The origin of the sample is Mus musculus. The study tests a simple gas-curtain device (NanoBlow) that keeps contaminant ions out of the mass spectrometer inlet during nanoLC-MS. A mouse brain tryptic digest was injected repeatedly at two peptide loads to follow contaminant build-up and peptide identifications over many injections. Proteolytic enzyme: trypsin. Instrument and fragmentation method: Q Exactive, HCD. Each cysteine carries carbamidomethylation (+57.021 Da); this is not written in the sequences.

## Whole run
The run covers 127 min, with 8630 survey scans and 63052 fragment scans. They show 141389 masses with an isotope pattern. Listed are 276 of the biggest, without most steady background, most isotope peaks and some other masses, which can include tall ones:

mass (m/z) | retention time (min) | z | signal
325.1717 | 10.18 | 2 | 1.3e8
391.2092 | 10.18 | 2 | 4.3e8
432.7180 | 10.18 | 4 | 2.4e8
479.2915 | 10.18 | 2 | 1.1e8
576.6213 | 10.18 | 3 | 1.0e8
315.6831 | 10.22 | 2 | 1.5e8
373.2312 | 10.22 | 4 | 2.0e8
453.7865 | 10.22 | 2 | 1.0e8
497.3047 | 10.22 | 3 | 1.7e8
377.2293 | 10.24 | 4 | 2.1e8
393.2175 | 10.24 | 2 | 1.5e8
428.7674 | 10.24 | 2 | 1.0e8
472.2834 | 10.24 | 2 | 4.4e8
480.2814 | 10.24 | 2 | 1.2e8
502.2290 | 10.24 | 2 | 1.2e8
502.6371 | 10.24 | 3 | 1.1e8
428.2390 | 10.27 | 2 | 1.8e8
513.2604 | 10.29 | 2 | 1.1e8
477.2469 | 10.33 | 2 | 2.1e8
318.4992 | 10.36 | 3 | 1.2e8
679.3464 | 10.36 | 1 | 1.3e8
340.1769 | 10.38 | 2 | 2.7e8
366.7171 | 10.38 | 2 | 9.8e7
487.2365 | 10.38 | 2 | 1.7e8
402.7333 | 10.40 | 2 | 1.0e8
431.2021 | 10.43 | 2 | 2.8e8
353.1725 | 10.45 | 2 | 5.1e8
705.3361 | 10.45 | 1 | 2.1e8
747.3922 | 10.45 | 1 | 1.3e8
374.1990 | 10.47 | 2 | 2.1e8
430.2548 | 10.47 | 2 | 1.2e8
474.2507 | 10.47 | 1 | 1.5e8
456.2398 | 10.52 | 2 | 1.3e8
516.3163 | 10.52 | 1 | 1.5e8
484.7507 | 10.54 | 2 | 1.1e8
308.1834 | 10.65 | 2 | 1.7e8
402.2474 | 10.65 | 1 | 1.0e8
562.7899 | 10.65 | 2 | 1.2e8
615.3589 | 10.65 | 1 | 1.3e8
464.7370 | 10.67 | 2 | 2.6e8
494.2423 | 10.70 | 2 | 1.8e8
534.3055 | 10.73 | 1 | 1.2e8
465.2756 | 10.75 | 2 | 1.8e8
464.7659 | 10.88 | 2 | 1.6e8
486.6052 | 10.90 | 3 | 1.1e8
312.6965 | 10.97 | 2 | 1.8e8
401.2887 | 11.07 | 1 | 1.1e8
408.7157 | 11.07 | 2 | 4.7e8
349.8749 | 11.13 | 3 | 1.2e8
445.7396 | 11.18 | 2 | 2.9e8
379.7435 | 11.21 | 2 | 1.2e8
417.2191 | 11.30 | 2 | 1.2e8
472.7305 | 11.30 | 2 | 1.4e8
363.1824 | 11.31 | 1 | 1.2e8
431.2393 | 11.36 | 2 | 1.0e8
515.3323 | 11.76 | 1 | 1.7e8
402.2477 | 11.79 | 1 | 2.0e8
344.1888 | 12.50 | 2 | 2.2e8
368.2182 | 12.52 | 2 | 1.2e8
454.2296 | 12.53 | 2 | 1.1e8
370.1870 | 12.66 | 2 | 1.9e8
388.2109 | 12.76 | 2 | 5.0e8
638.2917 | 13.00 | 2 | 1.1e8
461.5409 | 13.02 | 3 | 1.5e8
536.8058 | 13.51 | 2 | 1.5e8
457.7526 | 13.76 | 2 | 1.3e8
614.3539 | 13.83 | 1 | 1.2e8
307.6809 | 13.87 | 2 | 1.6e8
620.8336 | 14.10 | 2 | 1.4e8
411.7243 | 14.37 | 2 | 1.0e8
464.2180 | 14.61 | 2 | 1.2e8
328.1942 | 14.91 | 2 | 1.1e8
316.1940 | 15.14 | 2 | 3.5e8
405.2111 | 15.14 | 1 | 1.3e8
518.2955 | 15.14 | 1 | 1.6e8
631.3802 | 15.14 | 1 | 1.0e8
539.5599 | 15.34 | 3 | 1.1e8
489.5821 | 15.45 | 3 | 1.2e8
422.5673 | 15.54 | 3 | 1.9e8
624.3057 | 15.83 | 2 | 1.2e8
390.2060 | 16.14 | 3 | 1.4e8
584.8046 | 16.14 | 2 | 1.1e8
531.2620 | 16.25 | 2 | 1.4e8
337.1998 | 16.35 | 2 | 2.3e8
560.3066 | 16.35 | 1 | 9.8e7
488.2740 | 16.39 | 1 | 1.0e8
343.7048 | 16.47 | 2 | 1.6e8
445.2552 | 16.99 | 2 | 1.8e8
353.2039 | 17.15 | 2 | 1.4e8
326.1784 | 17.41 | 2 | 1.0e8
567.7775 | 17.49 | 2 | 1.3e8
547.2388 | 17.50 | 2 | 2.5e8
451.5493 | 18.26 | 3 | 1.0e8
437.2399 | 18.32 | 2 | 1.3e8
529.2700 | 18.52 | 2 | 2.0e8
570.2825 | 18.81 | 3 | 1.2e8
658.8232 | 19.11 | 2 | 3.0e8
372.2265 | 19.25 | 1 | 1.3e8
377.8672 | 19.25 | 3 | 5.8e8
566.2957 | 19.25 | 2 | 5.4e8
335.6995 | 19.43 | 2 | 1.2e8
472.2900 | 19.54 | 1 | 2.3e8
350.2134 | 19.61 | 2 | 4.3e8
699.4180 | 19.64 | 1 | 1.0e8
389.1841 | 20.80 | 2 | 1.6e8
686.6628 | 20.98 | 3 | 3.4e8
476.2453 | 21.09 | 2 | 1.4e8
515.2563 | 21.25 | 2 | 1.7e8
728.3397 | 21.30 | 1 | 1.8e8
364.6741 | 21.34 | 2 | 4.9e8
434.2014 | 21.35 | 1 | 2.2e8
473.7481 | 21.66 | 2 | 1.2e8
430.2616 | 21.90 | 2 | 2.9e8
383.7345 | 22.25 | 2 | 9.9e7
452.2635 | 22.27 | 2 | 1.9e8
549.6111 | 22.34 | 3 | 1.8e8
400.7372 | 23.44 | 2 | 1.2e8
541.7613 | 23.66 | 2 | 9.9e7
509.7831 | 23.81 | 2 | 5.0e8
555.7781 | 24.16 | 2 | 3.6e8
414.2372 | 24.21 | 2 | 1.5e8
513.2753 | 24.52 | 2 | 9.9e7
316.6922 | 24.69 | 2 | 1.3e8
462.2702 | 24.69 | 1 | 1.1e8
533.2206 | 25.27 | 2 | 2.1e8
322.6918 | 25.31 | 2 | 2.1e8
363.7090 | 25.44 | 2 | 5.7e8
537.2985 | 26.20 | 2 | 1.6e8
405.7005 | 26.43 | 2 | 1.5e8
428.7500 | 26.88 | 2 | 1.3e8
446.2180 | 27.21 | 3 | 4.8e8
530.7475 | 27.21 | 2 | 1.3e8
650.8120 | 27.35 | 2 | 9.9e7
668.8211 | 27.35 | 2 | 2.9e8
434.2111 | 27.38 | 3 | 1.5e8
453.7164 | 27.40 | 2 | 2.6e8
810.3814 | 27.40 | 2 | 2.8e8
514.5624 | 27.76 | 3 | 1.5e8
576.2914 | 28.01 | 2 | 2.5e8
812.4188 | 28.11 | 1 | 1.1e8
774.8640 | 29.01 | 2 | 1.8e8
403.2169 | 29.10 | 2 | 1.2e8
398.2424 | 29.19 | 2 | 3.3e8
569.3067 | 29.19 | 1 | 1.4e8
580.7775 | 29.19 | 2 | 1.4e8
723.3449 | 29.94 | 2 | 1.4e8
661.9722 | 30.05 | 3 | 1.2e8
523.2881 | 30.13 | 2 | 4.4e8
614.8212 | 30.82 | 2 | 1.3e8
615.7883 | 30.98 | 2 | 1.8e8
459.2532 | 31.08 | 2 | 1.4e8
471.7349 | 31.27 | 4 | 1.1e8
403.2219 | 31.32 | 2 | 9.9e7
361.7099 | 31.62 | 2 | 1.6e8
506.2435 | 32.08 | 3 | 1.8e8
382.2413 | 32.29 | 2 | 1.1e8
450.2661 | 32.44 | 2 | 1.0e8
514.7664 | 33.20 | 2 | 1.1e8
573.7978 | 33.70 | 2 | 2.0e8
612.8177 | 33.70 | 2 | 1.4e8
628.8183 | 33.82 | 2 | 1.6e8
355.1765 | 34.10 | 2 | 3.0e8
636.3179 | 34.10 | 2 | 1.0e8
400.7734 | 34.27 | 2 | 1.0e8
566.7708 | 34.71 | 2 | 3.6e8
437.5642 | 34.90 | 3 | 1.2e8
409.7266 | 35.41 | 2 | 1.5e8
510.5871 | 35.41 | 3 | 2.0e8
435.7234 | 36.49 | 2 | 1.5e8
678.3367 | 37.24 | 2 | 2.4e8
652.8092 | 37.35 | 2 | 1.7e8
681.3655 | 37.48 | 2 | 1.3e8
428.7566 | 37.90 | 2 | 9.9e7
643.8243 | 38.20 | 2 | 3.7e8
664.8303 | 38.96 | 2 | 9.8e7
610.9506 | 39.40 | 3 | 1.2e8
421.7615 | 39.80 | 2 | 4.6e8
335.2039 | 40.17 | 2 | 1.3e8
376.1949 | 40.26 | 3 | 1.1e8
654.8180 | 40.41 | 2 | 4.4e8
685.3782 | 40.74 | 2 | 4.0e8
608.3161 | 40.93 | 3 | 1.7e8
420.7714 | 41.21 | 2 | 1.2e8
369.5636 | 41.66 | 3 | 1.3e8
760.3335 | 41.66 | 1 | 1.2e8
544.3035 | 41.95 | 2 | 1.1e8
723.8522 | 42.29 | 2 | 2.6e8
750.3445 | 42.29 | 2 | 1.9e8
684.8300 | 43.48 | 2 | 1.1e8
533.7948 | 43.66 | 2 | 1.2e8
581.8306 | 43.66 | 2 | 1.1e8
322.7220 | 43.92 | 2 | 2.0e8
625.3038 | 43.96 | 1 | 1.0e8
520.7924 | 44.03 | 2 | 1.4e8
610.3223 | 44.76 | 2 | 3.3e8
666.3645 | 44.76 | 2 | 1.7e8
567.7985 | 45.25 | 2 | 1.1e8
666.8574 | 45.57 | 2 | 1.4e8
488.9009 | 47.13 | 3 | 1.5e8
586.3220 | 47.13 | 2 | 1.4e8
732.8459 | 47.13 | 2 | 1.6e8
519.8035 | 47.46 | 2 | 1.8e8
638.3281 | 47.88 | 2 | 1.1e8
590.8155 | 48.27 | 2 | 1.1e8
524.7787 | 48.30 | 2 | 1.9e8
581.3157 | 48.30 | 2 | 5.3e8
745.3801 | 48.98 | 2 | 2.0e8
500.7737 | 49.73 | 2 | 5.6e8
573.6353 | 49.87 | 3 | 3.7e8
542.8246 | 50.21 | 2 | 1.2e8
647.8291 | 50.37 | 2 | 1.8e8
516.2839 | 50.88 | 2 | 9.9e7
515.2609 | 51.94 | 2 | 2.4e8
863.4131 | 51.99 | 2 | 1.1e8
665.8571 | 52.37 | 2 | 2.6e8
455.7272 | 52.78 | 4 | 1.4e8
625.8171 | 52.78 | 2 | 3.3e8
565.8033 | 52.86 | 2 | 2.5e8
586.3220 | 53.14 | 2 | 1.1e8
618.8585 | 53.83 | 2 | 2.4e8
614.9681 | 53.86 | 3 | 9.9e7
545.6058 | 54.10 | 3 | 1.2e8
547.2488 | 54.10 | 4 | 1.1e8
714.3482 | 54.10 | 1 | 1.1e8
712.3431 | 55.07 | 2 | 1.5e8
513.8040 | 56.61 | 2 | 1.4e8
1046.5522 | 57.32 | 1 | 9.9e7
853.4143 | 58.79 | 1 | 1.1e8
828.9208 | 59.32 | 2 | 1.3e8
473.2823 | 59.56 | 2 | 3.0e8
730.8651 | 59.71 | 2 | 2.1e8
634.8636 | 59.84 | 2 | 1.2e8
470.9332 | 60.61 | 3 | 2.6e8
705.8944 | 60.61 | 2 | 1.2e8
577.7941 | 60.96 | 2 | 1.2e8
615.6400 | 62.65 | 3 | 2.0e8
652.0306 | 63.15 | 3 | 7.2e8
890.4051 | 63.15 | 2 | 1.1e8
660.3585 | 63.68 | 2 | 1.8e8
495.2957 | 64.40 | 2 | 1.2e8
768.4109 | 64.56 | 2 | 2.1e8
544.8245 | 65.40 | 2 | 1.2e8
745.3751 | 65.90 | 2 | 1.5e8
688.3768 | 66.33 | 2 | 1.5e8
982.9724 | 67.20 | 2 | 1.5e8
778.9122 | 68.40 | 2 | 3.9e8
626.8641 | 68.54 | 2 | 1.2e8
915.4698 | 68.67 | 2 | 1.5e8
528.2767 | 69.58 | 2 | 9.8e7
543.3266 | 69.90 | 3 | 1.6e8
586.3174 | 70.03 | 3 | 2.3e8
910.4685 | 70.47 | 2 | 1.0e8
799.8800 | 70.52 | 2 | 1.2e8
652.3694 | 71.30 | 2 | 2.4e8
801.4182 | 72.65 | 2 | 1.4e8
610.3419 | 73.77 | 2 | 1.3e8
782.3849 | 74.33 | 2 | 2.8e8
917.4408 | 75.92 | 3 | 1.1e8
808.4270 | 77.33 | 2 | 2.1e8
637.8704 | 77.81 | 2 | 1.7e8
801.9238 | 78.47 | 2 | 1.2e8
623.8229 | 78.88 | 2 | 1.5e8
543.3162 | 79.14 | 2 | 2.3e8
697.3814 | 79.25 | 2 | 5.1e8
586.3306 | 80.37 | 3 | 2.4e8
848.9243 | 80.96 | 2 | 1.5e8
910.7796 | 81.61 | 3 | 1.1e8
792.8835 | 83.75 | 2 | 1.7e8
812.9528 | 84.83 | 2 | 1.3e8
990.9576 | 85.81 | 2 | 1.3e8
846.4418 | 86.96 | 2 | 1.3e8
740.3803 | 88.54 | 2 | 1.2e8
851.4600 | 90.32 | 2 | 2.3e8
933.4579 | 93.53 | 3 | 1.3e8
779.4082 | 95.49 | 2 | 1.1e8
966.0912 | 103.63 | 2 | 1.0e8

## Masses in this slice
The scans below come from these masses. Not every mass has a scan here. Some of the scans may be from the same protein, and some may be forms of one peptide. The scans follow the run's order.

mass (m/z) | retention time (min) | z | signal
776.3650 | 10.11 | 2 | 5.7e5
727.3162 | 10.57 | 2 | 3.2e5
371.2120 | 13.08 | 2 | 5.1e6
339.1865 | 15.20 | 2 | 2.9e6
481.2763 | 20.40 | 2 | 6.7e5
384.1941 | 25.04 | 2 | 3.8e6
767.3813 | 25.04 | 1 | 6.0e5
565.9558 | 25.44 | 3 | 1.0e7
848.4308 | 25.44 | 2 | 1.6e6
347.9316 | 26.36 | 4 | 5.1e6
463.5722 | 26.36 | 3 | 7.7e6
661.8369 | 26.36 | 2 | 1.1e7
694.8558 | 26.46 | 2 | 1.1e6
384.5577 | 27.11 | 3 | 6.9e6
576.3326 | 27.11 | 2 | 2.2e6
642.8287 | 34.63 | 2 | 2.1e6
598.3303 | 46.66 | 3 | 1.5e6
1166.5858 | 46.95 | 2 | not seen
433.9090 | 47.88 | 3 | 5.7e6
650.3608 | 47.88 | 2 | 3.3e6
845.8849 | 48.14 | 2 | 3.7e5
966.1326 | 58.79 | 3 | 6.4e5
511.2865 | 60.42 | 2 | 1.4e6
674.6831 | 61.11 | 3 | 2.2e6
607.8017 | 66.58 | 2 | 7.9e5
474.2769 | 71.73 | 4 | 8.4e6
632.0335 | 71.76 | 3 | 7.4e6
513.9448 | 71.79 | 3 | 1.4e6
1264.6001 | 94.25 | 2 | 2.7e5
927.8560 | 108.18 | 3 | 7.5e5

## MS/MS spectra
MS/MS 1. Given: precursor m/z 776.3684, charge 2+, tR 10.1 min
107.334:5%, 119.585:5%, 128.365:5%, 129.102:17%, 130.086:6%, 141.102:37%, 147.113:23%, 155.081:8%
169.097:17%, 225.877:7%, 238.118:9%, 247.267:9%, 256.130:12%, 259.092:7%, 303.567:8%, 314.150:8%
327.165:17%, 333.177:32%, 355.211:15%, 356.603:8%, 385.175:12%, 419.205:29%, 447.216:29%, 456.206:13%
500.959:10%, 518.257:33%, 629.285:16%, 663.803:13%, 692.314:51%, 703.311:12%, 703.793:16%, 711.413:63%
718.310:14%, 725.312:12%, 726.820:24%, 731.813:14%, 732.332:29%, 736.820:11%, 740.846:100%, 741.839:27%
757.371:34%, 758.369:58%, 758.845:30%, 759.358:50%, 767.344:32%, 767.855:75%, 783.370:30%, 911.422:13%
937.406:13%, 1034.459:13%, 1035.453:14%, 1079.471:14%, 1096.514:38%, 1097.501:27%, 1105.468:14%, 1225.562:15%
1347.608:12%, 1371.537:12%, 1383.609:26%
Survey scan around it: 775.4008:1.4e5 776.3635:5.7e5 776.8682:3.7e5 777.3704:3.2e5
Suggested sequence: APGTEGQQHQANGEK
ID confidence: secure
Protein: Protein lifeguard 2 (Faim2, Q8K097)
Explained peaks: y1+ (147.113), y3+ (333.177), y4+ (447.216), y5+ (518.257), y7+ (783.370), y8+ (911.422), y10+ (1096.514), y11+ (1225.562), y12++ (663.803), y13+ (1383.609), y13++ (692.314), y14++ (740.846), b2+ (169.097), b4+ (327.165), b5+ (456.206), b10+ (1034.459), b14++ (703.311), y1-H2O+ (129.102), y1-NH3+ (130.086), y6-NH3+ (629.285), y10-NH3+ (1079.471), y14-NH3++ (732.332), a2+ (141.102), precursor-H2O++ (767.344), precursor-NH3++ (767.855), internal PG (155.081), internal PGT-H2O (238.118), internal PGT (256.130)

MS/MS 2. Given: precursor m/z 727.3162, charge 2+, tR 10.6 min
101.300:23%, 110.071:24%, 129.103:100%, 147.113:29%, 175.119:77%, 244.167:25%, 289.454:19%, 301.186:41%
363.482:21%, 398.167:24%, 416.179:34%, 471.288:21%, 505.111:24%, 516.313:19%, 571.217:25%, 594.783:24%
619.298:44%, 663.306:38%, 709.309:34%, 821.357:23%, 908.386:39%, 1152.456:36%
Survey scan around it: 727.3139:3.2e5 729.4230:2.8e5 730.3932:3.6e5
Suggested sequence: GDKDESSDGGMAQR as its M+1 isotope
ID confidence: probable
Protein: Centrosomal protein of 170 kDa protein B (Cep170b, Q80U49)
Explained peaks: y1+ (175.119), y6+ (619.298), y8+ (821.357), y9+ (908.386), y11+ (1152.456), b4+ (416.179), b4-H2O+ (398.167)

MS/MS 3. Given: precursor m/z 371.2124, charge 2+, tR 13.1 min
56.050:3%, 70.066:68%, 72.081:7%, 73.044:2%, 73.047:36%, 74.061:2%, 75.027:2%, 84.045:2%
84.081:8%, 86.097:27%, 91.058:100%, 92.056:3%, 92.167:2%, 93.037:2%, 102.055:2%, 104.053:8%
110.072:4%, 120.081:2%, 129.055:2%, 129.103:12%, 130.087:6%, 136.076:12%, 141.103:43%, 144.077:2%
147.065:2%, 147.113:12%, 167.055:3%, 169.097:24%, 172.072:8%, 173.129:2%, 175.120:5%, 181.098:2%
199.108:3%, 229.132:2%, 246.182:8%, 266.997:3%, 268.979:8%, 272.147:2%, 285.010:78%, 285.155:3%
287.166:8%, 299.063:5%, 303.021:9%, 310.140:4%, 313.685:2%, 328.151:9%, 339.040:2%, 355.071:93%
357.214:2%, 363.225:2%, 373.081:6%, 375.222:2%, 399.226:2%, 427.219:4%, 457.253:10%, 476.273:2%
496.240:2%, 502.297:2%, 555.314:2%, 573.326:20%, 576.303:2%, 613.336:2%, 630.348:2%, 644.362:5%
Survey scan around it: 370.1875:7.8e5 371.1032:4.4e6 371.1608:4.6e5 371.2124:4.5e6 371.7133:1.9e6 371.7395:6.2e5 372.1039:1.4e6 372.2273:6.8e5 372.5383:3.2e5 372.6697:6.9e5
Suggested sequence: PAPTEVK
ID confidence: secure
Protein: Neural cell adhesion molecule 1 (Ncam1, P13595)
Explained peaks: y1+ (147.113), y2+ (246.182), y3+ (375.222), y4+ (476.273), y5+ (573.326), y5++ (287.166), y6+ (644.362), b2+ (169.097), b5+ (496.240), y1-H2O+ (129.103), y1-NH3+ (130.087), y3-H2O+ (357.214), y5-H2O+ (555.314), a2+ (141.103), internal PTE-H2O (310.140), internal PTE (328.151), internal PTEV (427.219), Imm-P (70.066), Imm-V (72.081), Imm-T (74.061), Imm-E-H2O (84.045), Imm-K-NH3 (84.081), Imm-E (102.055)

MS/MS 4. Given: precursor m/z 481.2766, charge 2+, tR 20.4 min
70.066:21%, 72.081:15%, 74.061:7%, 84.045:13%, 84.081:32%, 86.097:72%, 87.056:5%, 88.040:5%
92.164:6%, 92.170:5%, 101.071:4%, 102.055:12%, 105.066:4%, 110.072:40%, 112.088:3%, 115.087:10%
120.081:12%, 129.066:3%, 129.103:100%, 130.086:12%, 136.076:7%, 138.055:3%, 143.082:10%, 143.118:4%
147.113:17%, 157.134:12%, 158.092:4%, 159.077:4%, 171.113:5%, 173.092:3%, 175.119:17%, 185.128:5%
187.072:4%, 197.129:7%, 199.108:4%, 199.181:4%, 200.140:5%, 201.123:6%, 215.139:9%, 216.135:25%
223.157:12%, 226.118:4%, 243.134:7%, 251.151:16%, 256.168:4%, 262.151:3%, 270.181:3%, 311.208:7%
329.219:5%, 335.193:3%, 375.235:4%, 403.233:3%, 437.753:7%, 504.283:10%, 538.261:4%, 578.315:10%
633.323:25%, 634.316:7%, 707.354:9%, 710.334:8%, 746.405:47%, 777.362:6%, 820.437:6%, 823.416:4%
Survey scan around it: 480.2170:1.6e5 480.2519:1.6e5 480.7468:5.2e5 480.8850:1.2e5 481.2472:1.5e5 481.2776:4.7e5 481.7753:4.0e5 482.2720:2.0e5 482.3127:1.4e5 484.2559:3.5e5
Suggested sequence: SKLEELSR
ID confidence: probable
Protein: Ras-specific guanine nucleotide-releasing factor 1 (Rasgrf1, P27671) (or a close relative)
Explained peaks: y1+ (175.119), y2+ (262.151), y3+ (375.235), y4+ (504.283), y5+ (633.323), y6+ (746.405), y7++ (437.753), b2+ (216.135), b3+ (329.219), y1-NH3+ (158.092), b2-NH3+ (199.108), b3-H2O+ (311.208), Imm-E-H2O (84.045), Imm-K-NH3 (84.081), Imm-L/I (86.097), Imm-E (102.055), Imm-R-NH3 (112.088)
Further peaks fit a co-eluting peptide: AALESGVSTK [z=2] - b2+ (143.082), y1+ (147.113), b3+ (256.168), y3+ (335.193), y6+ (578.315), y7+ (707.354)

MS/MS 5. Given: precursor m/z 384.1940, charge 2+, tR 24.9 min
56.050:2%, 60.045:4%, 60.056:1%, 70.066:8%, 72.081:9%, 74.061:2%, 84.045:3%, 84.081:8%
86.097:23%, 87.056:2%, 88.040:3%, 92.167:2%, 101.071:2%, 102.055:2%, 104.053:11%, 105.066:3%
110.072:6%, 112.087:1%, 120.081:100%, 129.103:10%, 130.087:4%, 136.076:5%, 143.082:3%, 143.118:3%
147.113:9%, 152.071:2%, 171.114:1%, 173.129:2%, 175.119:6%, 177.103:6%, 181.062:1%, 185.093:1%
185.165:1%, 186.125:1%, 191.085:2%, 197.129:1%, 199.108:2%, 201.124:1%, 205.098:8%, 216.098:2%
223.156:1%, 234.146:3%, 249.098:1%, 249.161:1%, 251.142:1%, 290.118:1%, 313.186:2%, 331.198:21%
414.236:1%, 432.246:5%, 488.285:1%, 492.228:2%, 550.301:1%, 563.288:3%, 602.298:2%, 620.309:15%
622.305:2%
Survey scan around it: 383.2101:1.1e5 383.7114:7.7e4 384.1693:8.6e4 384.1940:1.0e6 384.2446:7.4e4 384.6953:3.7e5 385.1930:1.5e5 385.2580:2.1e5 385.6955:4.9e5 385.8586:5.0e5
Suggested sequence: FGMTPSK
ID confidence: secure
Protein: Transitional endoplasmic reticulum ATPase (Vcp, Q01853)
Explained peaks: y1+ (147.113), y2+ (234.146), y3+ (331.198), y4+ (432.246), y5+ (563.288), y6+ (620.309), b2+ (205.098), y1-H2O+ (129.103), y1-NH3+ (130.087), y3-H2O+ (313.186), y4-H2O+ (414.236), y6-H2O+ (602.298), a2+ (177.103), internal TP-CO (171.114), internal PS (185.093), internal TP (199.108), internal GMT (290.118), Imm-S (60.045), Imm-P (70.066), Imm-T (74.061), Imm-K-NH3 (84.081), Imm-M (104.053), Imm-F (120.081)

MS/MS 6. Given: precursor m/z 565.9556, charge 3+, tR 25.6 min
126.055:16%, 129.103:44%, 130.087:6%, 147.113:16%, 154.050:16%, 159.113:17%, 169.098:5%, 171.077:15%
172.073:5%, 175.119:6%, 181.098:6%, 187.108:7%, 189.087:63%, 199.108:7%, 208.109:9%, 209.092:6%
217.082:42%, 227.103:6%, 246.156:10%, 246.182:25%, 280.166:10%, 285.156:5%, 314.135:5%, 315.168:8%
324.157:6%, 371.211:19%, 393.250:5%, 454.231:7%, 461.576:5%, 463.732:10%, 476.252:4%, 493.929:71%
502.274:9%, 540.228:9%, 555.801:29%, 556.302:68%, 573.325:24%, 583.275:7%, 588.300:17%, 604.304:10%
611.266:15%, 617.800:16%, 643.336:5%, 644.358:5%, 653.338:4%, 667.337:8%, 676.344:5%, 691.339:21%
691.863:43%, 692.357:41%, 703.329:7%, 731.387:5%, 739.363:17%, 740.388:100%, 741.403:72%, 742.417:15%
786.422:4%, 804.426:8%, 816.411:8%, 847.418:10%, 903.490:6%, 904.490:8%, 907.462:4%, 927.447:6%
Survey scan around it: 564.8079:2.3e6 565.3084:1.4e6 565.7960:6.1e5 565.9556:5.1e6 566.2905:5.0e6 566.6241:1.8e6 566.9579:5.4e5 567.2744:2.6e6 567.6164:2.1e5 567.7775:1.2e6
Against scan 3, this peptide measures about 954.43 Da heavier. The peaks in common include that scan's y1+, y2+, y5+ and y6+.
Suggested sequence: SEPPESEAKPAPTEVK
ID confidence: secure
Protein: Neural cell adhesion molecule 1 (Ncam1, P13595)
Explained peaks: y1+ (147.113), y2+ (246.182), y5+ (573.325), y6+ (644.358), y7++ (371.211), y12++ (643.336), y13++ (691.863), y13+++ (461.576), y14++ (740.388), y14+++ (493.929), b2+ (217.082), b3+ (314.135), b5+ (540.228), y1-H2O+ (129.103), y1-NH3+ (130.087), y5-NH3+ (556.302), y14-H2O++ (731.387), a2+ (189.087), internal PA (169.098), internal PT-H2O (181.098), internal PT (199.108), internal EP-H2O (209.092), internal EP (227.103), internal EPP (324.157), internal PPESEA (611.266)

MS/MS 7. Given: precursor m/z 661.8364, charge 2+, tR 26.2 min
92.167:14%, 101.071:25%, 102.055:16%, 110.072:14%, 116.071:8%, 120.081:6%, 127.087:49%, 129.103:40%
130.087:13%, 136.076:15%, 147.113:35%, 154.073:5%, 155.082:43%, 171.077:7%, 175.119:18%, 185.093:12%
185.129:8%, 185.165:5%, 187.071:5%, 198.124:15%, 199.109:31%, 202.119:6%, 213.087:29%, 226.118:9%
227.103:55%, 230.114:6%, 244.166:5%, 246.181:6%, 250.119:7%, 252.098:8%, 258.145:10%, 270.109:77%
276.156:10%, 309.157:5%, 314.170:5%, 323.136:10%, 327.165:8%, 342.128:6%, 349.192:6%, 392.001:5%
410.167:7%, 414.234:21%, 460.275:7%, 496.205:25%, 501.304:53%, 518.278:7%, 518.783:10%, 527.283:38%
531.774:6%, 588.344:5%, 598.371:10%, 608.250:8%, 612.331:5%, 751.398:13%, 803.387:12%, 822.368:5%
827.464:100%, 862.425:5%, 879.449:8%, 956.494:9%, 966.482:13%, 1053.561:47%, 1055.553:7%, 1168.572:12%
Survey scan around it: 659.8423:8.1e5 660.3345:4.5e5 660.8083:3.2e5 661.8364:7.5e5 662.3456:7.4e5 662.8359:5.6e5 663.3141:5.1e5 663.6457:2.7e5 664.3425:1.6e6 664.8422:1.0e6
Suggested sequence: GPDPEPTQPGTVK
ID confidence: secure
Protein: Neural cell adhesion molecule 1 (Ncam1, P13595)
Explained peaks: y1+ (147.113), y2+ (246.181), y5+ (501.304), y8+ (827.464), y8++ (414.234), y10+ (1053.561), y10++ (527.283), b2+ (155.082), b3+ (270.109), b5+ (496.205), b8+ (822.368), y1-H2O+ (129.103), y1-NH3+ (130.087), y6-NH3+ (612.331), y10-H2O++ (518.278), b3-H2O+ (252.098), a2+ (127.087), internal PD-CO (185.093), internal QP-CO (198.124), internal PT (199.109), internal TQ-CO (202.119), internal PD (213.087), internal QP (226.118), internal PE (227.103), internal TQ (230.114), internal GTV (258.145), internal PTQ-H2O (309.157), internal PTQ (327.165), internal DPE (342.128), Imm-Q (101.071), Imm-E (102.055)

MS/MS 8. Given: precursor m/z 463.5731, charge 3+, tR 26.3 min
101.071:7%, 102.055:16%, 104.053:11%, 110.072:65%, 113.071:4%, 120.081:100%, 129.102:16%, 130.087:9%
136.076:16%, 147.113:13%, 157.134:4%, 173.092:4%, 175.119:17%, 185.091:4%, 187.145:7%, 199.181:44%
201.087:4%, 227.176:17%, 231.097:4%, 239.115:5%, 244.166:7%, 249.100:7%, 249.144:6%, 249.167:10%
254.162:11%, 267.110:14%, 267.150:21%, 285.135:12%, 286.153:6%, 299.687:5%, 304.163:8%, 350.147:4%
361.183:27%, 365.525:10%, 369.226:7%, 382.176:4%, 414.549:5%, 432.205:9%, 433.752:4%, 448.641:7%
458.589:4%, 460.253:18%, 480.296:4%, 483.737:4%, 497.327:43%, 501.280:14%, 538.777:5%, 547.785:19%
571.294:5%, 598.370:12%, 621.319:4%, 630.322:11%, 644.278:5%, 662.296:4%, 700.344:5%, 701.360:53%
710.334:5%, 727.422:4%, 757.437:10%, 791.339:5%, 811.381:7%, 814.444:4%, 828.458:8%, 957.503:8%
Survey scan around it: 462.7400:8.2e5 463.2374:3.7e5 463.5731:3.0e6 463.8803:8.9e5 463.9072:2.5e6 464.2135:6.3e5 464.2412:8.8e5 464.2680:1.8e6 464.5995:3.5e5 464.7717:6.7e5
Suggested sequence: FFHETETPRPK
ID confidence: secure
Protein: NADH dehydrogenase [ubiquinone] 1 alpha subcomplex subunit 6 (Ndufa6, Q9CQZ5)
Explained peaks: y1+ (147.113), y2+ (244.166), y4++ (249.167), y5+ (598.370), y5++ (299.687), y7+ (828.458), y8+ (957.503), y9++ (547.785), y9+++ (365.525), y10++ (621.319), y10+++ (414.549), b3+ (432.205), b5+ (662.296), b6+ (791.339), y1-H2O+ (129.102), y1-NH3+ (130.087), y4-NH3+ (480.296), y9-H2O++ (538.777), a2+ (267.150), internal ET (231.097), internal HE-CO (239.115), internal HE-H2O (249.100), internal PR (254.162), internal HE (267.110), internal FH (285.135), Imm-E (102.055), Imm-H (110.072), Imm-F (120.081)

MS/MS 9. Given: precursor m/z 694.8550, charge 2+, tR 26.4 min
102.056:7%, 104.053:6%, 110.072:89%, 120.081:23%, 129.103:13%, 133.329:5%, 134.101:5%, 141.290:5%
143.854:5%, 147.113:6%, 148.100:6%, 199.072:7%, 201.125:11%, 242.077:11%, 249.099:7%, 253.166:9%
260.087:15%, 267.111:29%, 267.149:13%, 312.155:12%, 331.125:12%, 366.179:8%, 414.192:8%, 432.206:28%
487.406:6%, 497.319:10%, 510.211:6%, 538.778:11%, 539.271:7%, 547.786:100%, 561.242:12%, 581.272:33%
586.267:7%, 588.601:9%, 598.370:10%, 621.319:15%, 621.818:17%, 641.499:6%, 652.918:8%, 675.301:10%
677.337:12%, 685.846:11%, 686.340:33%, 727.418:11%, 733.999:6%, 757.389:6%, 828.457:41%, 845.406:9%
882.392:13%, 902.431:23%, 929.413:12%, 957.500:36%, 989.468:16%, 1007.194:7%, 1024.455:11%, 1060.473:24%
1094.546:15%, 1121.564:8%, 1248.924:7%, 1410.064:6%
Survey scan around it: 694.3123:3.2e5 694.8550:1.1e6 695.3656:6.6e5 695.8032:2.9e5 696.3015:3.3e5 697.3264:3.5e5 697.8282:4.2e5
Same neutral mass as scan 8, in a different charge state and at about the same time. Recurring here: scan 8's b3+, y1+, y5+, y7+, y8+, y9++ and y10++.
Suggested sequence: FFHETETPRPK
ID confidence: secure
Protein: NADH dehydrogenase [ubiquinone] 1 alpha subcomplex subunit 6 (Ndufa6, Q9CQZ5)
Explained peaks: y1+ (147.113), y4+ (497.319), y5+ (598.370), y6+ (727.418), y7+ (828.457), y8+ (957.500), y9+ (1094.546), y9++ (547.786), y10++ (621.319), b3+ (432.206), b4+ (561.242), y1-H2O+ (129.103), y9-H2O++ (538.778), y9-NH3++ (539.271), b3-H2O+ (414.192), a2+ (267.149), precursor-H2O++ (685.846), precursor-NH3++ (686.340), internal HE-H2O (249.099), internal HE (267.111), Imm-E (102.056), Imm-H (110.072), Imm-F (120.081), y10++ iso1 (621.818)

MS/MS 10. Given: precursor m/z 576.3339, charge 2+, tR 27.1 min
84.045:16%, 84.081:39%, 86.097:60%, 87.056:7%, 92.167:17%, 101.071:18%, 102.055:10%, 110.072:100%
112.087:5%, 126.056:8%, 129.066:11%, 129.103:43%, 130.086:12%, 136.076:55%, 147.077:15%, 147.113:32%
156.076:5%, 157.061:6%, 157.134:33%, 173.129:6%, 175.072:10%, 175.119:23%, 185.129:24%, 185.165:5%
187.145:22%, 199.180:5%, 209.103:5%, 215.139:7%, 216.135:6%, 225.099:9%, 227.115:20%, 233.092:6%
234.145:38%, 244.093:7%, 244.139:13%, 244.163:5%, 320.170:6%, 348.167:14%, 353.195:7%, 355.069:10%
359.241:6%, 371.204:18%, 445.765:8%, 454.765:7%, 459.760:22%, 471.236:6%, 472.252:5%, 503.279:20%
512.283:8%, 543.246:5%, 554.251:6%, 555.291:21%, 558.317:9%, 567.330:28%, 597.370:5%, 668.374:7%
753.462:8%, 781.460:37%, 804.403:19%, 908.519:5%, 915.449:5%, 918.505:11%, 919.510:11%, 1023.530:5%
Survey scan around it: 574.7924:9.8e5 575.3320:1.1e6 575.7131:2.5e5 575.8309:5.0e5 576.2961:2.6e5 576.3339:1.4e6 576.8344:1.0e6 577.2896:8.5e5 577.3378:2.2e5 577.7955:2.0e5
Suggested sequence: SRPVDILHSK
ID confidence: secure
Protein: Ermin (Ermn, Q5EBJ4)
Explained peaks: y1+ (147.113), y2+ (234.145), y3+ (371.204), y5+ (597.370), y8+ (908.519), y8++ (454.765), b2+ (244.139), b5+ (555.291), b6+ (668.374), b7+ (781.460), b8+ (918.505), b8++ (459.760), b9++ (503.279), y1-H2O+ (129.103), y1-NH3+ (130.086), y2-H2O+ (216.135), y3-H2O+ (353.195), y8-H2O++ (445.765), b2-NH3+ (227.115), a7+ (753.462), precursor-H2O++ (567.330), internal HS (225.099), Imm-K-NH3 (84.081), Imm-L/I (86.097), Imm-H (110.072), Imm-R-NH3 (112.087), b8+ iso1 (919.510)

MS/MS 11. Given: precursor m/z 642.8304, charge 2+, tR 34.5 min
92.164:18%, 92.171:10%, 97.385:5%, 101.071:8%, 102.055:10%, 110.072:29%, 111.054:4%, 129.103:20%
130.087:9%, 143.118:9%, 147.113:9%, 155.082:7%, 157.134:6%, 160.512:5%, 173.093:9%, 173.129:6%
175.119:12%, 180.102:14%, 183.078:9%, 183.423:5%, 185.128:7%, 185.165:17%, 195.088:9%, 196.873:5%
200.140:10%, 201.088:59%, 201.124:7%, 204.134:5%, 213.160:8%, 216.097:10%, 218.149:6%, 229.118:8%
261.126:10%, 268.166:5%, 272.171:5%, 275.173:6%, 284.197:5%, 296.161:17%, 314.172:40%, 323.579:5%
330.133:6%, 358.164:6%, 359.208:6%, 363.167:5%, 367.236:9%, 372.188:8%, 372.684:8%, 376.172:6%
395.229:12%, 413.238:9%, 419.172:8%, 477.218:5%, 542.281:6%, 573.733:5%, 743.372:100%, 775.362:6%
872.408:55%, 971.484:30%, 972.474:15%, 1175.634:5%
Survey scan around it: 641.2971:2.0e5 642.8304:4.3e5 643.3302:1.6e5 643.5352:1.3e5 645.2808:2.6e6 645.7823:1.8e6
Suggested sequence: EALVEPASESPR
ID confidence: secure
Protein: Na(+)/H(+) exchange regulatory cofactor NHE-RF1 (Nherf1, P70441)
Explained peaks: y1+ (175.119), y2+ (272.171), y3+ (359.208), y7+ (743.372), y7++ (372.188), y8+ (872.408), y9+ (971.484), b2+ (201.088), b3+ (314.172), b4+ (413.238), b5+ (542.281), b2-H2O+ (183.078), b3-H2O+ (296.161), b4-H2O+ (395.229), a1+ (102.055), a2+ (173.093), internal AL-CO (157.134), internal AL (185.128), internal LV-CO (185.165), internal VE-CO (201.124), internal LV (213.160), internal VE (229.118), internal ALV (284.197)

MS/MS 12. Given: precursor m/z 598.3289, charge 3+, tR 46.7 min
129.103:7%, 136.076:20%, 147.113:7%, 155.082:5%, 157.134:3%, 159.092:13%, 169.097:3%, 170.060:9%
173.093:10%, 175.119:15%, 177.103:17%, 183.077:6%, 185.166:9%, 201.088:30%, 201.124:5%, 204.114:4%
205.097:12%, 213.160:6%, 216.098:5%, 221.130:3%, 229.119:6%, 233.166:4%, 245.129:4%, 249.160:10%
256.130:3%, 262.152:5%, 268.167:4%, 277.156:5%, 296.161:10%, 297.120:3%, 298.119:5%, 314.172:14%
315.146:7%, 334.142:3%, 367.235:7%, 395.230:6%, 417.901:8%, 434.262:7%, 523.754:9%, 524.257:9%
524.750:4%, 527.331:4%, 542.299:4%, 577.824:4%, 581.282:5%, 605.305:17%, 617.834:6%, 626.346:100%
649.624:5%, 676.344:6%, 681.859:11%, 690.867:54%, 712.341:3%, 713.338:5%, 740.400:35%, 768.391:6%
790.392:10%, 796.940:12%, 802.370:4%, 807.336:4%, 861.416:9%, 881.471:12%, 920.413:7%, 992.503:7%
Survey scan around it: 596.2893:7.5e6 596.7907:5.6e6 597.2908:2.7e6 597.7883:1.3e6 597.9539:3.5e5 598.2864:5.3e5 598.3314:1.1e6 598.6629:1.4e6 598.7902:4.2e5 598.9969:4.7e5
Relative to scan 11, the neutral mass is about 508.32 Da heavier. Recurring here: that scan's b2+, b3+ and y1+. Moved by the same mass, divided by the ion's charge: scan 11's y7++ to 626.346 (y12++ here).
Suggested sequence: EALVEPASESPRPALAR
ID confidence: secure
Protein: Na(+)/H(+) exchange regulatory cofactor NHE-RF1 (Nherf1, P70441)
Explained peaks: y1+ (175.119), y5+ (527.331), y8++ (434.262), y10++ (542.299), y11++ (577.824), y12++ (626.346), y13++ (690.867), y14++ (740.400), y15++ (796.940), b2+ (201.088), b3+ (314.172), y12-NH3++ (617.834), y13-H2O++ (681.859), b2-H2O+ (183.077), b3-H2O+ (296.161), b4-H2O+ (395.230), a2+ (173.093), internal PA (169.097), internal LV-CO (185.166), internal VE-CO (201.124), internal LV (213.160), internal VE (229.119), internal PAS (256.130)

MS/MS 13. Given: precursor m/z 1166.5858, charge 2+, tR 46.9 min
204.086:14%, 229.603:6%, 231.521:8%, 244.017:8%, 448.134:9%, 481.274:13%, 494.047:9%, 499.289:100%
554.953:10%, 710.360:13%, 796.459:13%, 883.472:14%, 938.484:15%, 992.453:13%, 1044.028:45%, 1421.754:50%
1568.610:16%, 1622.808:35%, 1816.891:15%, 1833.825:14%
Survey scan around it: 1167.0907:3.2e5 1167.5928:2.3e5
Suggested sequence: TGSPGGPGVGGSPGGGAAGASPSLPPSAK
ID confidence: probable
Protein: Cytoplasmic dynein 1 light intermediate chain 1 (Dync1li1, Q8R1Q8)
Explained peaks: y5+ (499.289), y8+ (796.459), y9+ (883.472), y17+ (1421.754), y20+ (1622.808), y23++ (938.484), y26++ (1044.028), b9+ (710.360), y5-H2O+ (481.274)

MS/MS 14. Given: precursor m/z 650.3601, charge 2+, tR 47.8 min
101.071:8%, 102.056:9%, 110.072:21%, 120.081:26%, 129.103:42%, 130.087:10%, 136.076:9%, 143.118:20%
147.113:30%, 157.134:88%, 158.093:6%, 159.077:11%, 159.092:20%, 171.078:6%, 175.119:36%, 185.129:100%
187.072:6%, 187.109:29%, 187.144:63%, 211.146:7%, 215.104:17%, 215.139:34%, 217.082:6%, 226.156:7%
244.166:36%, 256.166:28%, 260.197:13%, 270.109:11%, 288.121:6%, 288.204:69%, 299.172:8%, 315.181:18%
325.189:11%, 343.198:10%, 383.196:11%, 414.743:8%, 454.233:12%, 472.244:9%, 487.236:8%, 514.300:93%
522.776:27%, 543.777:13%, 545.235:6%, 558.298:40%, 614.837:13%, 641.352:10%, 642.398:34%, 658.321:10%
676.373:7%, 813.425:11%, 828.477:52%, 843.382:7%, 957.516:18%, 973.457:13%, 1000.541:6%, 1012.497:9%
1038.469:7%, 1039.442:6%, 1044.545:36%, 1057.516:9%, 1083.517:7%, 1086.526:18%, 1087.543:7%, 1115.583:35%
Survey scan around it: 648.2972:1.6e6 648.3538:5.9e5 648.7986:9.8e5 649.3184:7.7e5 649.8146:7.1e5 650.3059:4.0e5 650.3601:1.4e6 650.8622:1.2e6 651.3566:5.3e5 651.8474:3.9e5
Suggested sequence: ALASEWKPEIR
ID confidence: secure
Protein: Neural cell adhesion molecule 1 (Ncam1, P13595)
Explained peaks: y1+ (175.119), y2+ (288.204), y4+ (514.300), y5+ (642.398), y6+ (828.477), y6++ (414.743), y7+ (957.516), y8+ (1044.545), y8++ (522.776), y9+ (1115.583), y9++ (558.298), y10++ (614.837), b2+ (185.129), b3+ (256.166), b4+ (343.198), b5+ (472.244), b6+ (658.321), b9+ (1012.497), y1-NH3+ (158.093), b4-H2O+ (325.189), b5-H2O+ (454.233), a2+ (157.134), precursor-H2O++ (641.352), internal AS (159.077), internal SE (217.082), internal KP (226.156), internal ASE-H2O (270.109), internal ASE (288.121), internal WK (315.181), Imm-E (102.056), Imm-W (159.092)

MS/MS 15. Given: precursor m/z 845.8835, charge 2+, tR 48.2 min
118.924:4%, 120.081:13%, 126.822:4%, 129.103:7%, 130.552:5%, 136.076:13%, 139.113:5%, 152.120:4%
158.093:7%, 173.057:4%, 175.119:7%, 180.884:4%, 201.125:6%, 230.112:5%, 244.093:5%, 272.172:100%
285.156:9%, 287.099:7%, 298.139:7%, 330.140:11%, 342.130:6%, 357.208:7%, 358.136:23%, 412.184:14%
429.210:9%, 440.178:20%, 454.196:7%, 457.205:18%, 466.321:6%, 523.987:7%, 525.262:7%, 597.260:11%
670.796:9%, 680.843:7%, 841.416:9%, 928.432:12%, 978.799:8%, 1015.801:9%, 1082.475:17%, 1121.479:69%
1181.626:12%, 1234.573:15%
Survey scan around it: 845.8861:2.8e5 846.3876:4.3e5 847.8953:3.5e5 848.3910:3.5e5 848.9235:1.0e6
Suggested sequence: GDNAVIPYETDEDPR
ID confidence: secure
Protein: Rho GTPase-activating protein 35 (Arhgap35, Q91YM2)
Explained peaks: y1+ (175.119), y2+ (272.172), y9+ (1121.479), y10+ (1234.573), b2+ (173.057), b3+ (287.099), b4+ (358.136), b5+ (457.205), y1-NH3+ (158.093), b5-NH3+ (440.178), a4+ (330.140), a5+ (429.210), internal NAV (285.156), internal EDP (342.130), Imm-Y (136.076)

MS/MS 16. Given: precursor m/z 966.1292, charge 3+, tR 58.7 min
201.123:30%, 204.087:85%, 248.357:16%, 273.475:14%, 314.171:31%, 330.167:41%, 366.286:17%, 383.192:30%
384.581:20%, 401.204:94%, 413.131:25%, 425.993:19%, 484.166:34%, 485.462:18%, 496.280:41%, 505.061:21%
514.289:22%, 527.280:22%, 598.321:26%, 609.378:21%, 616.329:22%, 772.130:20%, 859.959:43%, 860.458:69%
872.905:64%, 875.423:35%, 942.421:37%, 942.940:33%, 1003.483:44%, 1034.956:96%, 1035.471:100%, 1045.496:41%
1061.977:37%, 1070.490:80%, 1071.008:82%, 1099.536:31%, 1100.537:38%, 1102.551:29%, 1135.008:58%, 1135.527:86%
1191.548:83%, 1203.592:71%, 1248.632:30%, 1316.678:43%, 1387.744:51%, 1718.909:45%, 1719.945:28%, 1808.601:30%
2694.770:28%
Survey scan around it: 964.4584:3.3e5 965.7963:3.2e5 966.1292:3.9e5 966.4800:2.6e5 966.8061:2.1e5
Suggested sequence: SIEALLEAGQAQDTQASHAEANQQQTR as its M+1 isotope
ID confidence: favoured
Protein: Ribosome-binding protein 1 (Rrbp1, Q99PL5), if the peptide is right
Explained peaks: y9+ (1045.496), y17++ (942.421), y19++ (1034.956), y20++ (1070.490), y21++ (1135.008), y22++ (1191.548), b2+ (201.123), b3+ (330.167), b4+ (401.204), b5+ (514.289), y20-NH3++ (1061.977), b4-H2O+ (383.192), b5-H2O+ (496.280), internal IEA (314.171)

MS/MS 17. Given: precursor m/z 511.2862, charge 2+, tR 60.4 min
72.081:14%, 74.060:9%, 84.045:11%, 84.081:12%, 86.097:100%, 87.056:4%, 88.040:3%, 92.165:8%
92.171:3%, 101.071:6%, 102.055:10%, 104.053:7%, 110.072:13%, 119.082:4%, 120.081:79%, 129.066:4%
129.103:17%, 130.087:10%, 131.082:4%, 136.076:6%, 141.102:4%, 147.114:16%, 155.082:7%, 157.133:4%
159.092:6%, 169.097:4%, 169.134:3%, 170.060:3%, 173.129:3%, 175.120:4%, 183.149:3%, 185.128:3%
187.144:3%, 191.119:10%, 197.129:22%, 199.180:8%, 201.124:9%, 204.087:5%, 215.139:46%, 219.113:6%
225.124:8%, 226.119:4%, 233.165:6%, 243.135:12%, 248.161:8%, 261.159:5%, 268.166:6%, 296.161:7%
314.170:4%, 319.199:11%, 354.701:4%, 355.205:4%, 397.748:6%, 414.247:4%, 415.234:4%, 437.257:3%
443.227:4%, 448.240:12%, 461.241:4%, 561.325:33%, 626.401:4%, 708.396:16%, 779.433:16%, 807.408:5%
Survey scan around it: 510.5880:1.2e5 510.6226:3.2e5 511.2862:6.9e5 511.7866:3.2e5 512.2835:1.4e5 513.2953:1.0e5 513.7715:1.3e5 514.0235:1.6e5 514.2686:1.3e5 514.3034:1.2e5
Suggested sequence: ELAFLEATK
ID confidence: secure
Protein: Ethanolamine-phosphate cytidylyltransferase (Pcyt2, Q922E4)
Explained peaks: y1+ (147.114), y2+ (248.161), y3+ (319.199), y4+ (448.240), y5+ (561.325), y6+ (708.396), y6++ (354.701), y7+ (779.433), b2+ (243.135), b3+ (314.170), b4+ (461.241), y1-H2O+ (129.103), y1-NH3+ (130.087), b2-H2O+ (225.124), b3-H2O+ (296.161), b4-H2O+ (443.227), a1+ (102.055), a2+ (215.139), internal LA-CO (157.133), internal LA (185.128), internal AF-CO (191.119), internal AF (219.113), internal FL-CO (233.165), internal FL (261.159), Imm-T (74.060), Imm-E-H2O (84.045), Imm-K-NH3 (84.081), Imm-L/I (86.097), Imm-F (120.081)

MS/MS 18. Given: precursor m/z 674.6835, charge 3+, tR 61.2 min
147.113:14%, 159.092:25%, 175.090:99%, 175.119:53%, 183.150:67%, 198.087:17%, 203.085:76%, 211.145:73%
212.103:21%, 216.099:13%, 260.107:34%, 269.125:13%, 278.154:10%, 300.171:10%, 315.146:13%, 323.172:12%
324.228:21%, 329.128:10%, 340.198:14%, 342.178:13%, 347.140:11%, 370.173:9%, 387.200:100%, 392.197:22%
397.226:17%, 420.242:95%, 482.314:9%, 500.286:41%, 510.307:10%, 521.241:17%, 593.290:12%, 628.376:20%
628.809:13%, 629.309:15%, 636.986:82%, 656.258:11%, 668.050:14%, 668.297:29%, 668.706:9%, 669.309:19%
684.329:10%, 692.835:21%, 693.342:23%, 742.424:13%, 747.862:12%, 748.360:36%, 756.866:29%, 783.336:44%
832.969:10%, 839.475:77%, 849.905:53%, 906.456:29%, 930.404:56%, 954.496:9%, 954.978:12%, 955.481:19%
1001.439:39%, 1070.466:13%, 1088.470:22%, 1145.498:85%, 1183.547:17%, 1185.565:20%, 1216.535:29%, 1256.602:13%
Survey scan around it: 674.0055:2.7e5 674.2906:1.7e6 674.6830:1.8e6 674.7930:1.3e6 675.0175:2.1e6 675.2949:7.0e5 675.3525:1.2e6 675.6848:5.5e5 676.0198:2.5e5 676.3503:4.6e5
Suggested sequence: LPLWQQACADPNKIPDR
ID confidence: secure
Protein: BAR/IMD domain-containing adapter protein 2 (Baiap2, Q8BKX1)
Explained peaks: y1+ (175.119), y3+ (387.200), y4+ (500.286), y5+ (628.376), y6+ (742.424), y7+ (839.475), y7++ (420.242), y8+ (954.496), y10+ (1185.565), y10++ (593.290), y11+ (1256.602), y11++ (628.809), y12++ (692.835), y13++ (756.866), y14++ (849.905), y15++ (906.456), y16++ (954.978), y16+++ (636.986), b2+ (211.145), b3+ (324.228), b4+ (510.307), b10+ (1183.547), y3-NH3+ (370.173), y12-NH3++ (684.329), y13-H2O++ (747.862), y13-NH3++ (748.360), a2+ (183.150), a4+ (482.314), internal PN (212.103), internal LW (300.171), internal WQ (315.146), internal PNK (340.198), internal PLW (397.226), Imm-W (159.092), y11++ iso1 (629.309), y12++ iso1 (693.342), y16++ iso1 (955.481)
Further peaks fit a co-eluting peptide: MAGSAFDFENMK [z=2] - y1+ (147.113), b2+ (203.085), b3+ (260.107), y2+ (278.154), b4+ (347.140), y3+ (392.197), y4+ (521.241), y6+ (783.336), y7+ (930.404), y8+ (1001.439), y9+ (1088.470), y10+ (1145.498), y11+ (1216.535)

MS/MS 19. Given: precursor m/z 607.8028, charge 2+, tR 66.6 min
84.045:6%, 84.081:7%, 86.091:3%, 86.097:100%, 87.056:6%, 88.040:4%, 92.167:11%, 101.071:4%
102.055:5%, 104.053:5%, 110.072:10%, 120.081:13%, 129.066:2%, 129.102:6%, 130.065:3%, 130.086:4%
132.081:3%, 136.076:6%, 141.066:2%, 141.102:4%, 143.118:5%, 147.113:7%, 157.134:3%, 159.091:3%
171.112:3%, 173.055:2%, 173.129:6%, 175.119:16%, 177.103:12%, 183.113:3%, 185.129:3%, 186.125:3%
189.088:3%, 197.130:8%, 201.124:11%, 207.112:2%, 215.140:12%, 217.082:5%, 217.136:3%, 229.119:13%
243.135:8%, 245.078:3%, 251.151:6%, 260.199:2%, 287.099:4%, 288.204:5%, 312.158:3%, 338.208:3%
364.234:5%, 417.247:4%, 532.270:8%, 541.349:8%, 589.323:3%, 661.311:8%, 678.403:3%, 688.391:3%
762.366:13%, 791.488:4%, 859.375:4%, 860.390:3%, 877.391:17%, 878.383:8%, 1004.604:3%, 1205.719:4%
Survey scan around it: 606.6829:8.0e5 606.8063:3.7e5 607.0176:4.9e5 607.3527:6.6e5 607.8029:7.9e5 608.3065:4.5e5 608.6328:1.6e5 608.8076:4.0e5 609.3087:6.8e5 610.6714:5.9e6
Suggested sequence: (pyro)-QILDTEDELR
ID confidence: secure
Protein: Dual specificity calcium/calmodulin-dependent 3',5'-cyclic nucleotide phosphodiesterase 1B (Pde1b, Q01065)
Explained peaks: y1+ (175.119), y2+ (288.204), y3+ (417.247), y4+ (532.270), y5+ (661.311), y6+ (762.366), y7+ (877.391), b3+ (338.208), y7-H2O+ (859.375), b2-H2O+ (207.112), a1+ (84.045), a2+ (197.130), internal DT-CO (189.088), internal LD-CO (201.124), internal EL-CO (215.140), internal DT (217.082), internal LD (229.119), internal EL (243.135), internal ED (245.078), Imm-L/I (86.097), Imm-D (88.040), Imm-Q (101.071), Imm-E (102.055)

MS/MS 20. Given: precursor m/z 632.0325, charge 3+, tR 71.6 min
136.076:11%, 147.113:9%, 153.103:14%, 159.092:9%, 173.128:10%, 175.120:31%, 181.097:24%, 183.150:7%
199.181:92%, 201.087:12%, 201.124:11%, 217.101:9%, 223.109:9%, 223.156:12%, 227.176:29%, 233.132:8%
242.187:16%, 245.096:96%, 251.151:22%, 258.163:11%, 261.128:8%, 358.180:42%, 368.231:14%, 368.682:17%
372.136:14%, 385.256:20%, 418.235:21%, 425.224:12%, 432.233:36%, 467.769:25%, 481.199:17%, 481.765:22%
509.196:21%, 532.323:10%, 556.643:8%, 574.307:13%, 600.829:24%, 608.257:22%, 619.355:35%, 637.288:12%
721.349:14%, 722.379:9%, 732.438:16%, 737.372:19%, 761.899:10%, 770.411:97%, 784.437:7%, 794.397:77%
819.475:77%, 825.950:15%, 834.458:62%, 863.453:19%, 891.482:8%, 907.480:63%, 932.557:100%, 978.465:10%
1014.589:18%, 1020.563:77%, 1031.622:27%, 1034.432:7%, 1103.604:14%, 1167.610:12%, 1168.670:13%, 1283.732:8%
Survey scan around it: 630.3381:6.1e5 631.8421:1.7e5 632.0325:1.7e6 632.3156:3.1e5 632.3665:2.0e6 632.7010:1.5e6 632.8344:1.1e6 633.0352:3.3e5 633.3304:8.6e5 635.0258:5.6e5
Suggested sequence: IIKPCNHVLSLSFPIR
ID confidence: secure
Protein: Glutamate dehydrogenase 1, mitochondrial (Glud1, P26443)
Explained peaks: y1+ (175.120), y3+ (385.256), y4+ (532.323), y5+ (619.355), y6+ (732.438), y7+ (819.475), y8+ (932.557), y9+ (1031.622), y10+ (1168.670), y13++ (770.411), y14++ (834.458), y14+++ (556.643), b2+ (227.176), b7+ (863.453), b7++ (432.233), b8++ (481.765), y3-NH3+ (368.231), y9-NH3+ (1014.589), y13-NH3++ (761.899), y14-NH3++ (825.950), a2+ (199.181), internal LS-CO (173.128), internal LS (201.124), internal IK (242.187), internal PCN (372.136), internal PCNH (509.196), internal PCNHV (608.257), internal PCNHVL (721.349)

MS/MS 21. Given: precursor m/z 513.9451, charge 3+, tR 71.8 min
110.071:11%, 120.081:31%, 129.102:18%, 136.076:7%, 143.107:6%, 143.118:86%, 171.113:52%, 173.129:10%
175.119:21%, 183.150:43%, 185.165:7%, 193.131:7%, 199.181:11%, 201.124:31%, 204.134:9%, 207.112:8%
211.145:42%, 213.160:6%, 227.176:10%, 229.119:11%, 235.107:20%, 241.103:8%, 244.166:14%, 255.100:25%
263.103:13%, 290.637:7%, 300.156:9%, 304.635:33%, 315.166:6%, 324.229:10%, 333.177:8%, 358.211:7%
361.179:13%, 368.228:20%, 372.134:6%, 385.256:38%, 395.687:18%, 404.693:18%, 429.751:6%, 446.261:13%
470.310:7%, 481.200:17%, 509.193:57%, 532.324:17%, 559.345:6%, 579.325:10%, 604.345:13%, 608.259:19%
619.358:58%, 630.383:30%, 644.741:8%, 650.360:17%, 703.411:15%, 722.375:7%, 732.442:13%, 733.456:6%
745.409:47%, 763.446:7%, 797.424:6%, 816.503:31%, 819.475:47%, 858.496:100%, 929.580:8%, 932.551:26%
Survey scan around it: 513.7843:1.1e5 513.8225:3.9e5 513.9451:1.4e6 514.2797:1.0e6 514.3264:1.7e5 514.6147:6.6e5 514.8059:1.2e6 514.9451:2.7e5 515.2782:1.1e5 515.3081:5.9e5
Relative to scan 20, the neutral mass is about 354.26 Da lighter. Shared peaks include scan 20's y1+, y3+, y4+, y5+, y6+, y7+ and y8+. Moved by the same mass, divided by the ion's charge: that scan's b7+ to 509.193 (b4+ here), b7++ to 255.100 (b4++ here), b8++ to 304.635 (b5++ here).
Suggested sequence: PCNHVLSLSFPIR
ID confidence: secure
Protein: Glutamate dehydrogenase 1, mitochondrial (Glud1, P26443)
Explained peaks: y1+ (175.119), y3+ (385.256), y3++ (193.131), y4+ (532.324), y5+ (619.358), y6+ (732.442), y7+ (819.475), y8+ (932.551), b3+ (372.134), b4+ (509.193), b4++ (255.100), b5+ (608.259), b5++ (304.635), b6++ (361.179), b7++ (404.693), y3-NH3+ (368.228), y6-NH3++ (358.211), b7-H2O++ (395.687), a4+ (481.200), Imm-H (110.071), Imm-F (120.081)

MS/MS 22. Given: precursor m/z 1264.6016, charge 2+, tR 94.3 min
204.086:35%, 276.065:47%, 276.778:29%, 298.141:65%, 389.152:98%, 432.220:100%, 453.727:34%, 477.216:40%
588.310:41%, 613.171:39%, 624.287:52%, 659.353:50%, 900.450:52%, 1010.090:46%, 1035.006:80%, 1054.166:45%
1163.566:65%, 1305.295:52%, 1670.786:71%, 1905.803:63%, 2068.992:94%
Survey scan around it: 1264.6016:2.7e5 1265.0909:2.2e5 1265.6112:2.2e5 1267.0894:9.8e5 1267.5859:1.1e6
Suggested sequence: DCLAPSTLCSFLSSSSGVAGVGAER
ID confidence: probable
Protein: Calcium/calmodulin-dependent protein kinase type 1D (Camk1d, Q8BW96)
Explained peaks: y4+ (432.220), y6+ (588.310), y7+ (659.353), y13+ (1163.566), y17+ (1670.786), y21+ (2068.992), y21++ (1035.006), b2+ (276.065), b3+ (389.152)

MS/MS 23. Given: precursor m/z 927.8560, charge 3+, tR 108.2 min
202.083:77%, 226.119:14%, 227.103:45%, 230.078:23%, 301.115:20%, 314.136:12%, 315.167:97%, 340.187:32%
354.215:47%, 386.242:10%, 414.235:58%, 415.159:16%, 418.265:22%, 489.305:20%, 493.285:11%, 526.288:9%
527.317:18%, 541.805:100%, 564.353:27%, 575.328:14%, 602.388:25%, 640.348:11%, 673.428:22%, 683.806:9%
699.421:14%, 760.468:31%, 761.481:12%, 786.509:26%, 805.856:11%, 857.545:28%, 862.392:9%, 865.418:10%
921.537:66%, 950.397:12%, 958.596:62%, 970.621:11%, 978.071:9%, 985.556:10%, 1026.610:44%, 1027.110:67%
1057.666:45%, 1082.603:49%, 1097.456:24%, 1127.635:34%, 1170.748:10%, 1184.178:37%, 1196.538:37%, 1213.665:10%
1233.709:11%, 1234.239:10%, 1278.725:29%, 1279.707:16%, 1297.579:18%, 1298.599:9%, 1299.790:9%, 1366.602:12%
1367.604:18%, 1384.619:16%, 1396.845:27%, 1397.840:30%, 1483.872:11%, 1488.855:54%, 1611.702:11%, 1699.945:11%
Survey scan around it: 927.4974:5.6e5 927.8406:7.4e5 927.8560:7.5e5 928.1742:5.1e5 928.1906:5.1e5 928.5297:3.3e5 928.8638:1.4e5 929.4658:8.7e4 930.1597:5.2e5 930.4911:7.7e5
Suggested sequence: SNLVISDPIPGAKPLPVPPELAPFVGR as its M+1 isotope
ID confidence: uncertain
Protein: BAR/IMD domain-containing adapter protein 2 (Baiap2, Q8BKX1), if the peptide is right
Explained peaks: y5+ (575.328), y9+ (985.556), y10+ (1082.603), y10++ (541.805), y12+ (1278.725), y14+ (1488.855), y18++ (921.537), y19++ (978.071), y20++ (1026.610), y22++ (1127.635), y23++ (1184.178), y24++ (1233.709), b2+ (202.083), b3+ (315.167), b4+ (414.235), b5+ (527.317), a4+ (386.242), internal PGA (226.119), internal PE (227.103), internal PEL (340.187), internal PGAK (354.215), internal PIPGAK (564.353), y20++ iso1 (1027.110)

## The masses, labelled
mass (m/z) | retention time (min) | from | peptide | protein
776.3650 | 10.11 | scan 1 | APGTEGQQHQANGEK | Faim2
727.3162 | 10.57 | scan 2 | GDKDESSDGGMAQR as its M+1 isotope | Cep170b
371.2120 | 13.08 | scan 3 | PAPTEVK | Ncam1
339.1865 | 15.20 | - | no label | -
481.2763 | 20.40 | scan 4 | SKLEELSR | Rasgrf1 (or a close relative)
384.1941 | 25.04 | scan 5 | FGMTPSK | Vcp
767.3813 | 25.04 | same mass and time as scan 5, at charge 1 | FGMTPSK | Vcp
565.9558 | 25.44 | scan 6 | SEPPESEAKPAPTEVK | Ncam1
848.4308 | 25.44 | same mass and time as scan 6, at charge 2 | SEPPESEAKPAPTEVK | Ncam1
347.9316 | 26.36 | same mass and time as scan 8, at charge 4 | FFHETETPRPK | Ndufa6
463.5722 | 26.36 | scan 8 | FFHETETPRPK | Ndufa6
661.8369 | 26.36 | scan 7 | GPDPEPTQPGTVK | Ncam1
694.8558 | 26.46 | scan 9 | FFHETETPRPK | Ndufa6
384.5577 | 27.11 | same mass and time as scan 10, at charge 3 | SRPVDILHSK | Ermn
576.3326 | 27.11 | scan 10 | SRPVDILHSK | Ermn
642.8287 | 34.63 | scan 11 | EALVEPASESPR | Nherf1
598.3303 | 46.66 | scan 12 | EALVEPASESPRPALAR | Nherf1
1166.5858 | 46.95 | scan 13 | TGSPGGPGVGGSPGGGAAGASPSLPPSAK | Dync1li1
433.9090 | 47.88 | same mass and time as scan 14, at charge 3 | ALASEWKPEIR | Ncam1
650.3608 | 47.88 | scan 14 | ALASEWKPEIR | Ncam1
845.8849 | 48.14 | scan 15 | GDNAVIPYETDEDPR | Arhgap35
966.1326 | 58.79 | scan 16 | SIEALLEAGQAQDTQASHAEANQQQTR as its M+1 isotope (uncertain) | Rrbp1, if the peptide is right
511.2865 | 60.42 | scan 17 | ELAFLEATK | Pcyt2
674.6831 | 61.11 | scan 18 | LPLWQQACADPNKIPDR | Baiap2
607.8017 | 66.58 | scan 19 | (pyro)-QILDTEDELR | Pde1b
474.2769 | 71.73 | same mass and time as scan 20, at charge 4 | IIKPCNHVLSLSFPIR | Glud1
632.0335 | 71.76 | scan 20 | IIKPCNHVLSLSFPIR | Glud1
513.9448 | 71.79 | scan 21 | PCNHVLSLSFPIR | Glud1
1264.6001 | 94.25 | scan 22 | DCLAPSTLCSFLSSSSGVAGVGAER | Camk1d
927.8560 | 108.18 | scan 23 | SNLVISDPIPGAKPLPVPPELAPFVGR as its M+1 isotope (only a guess) | Baiap2, if the peptide is right

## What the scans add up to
- Scans 3, 6, 7 and 14: 4 peptides of Neural cell adhesion molecule 1 (Ncam1, P13595). These scans cover residues 641-651, 982-994 and 1084-1099 of its 1115 residues.
- Scans 11 and 12: 2 peptides of Na(+)/H(+) exchange regulatory cofactor NHE-RF1 (Nherf1, P70441). These scans cover residues 266-282 of its 355 residues.
- Scans 20 and 21: 2 peptides of Glutamate dehydrogenase 1, mitochondrial (Glud1, P26443). These scans cover residues 108-123 of its 558 residues.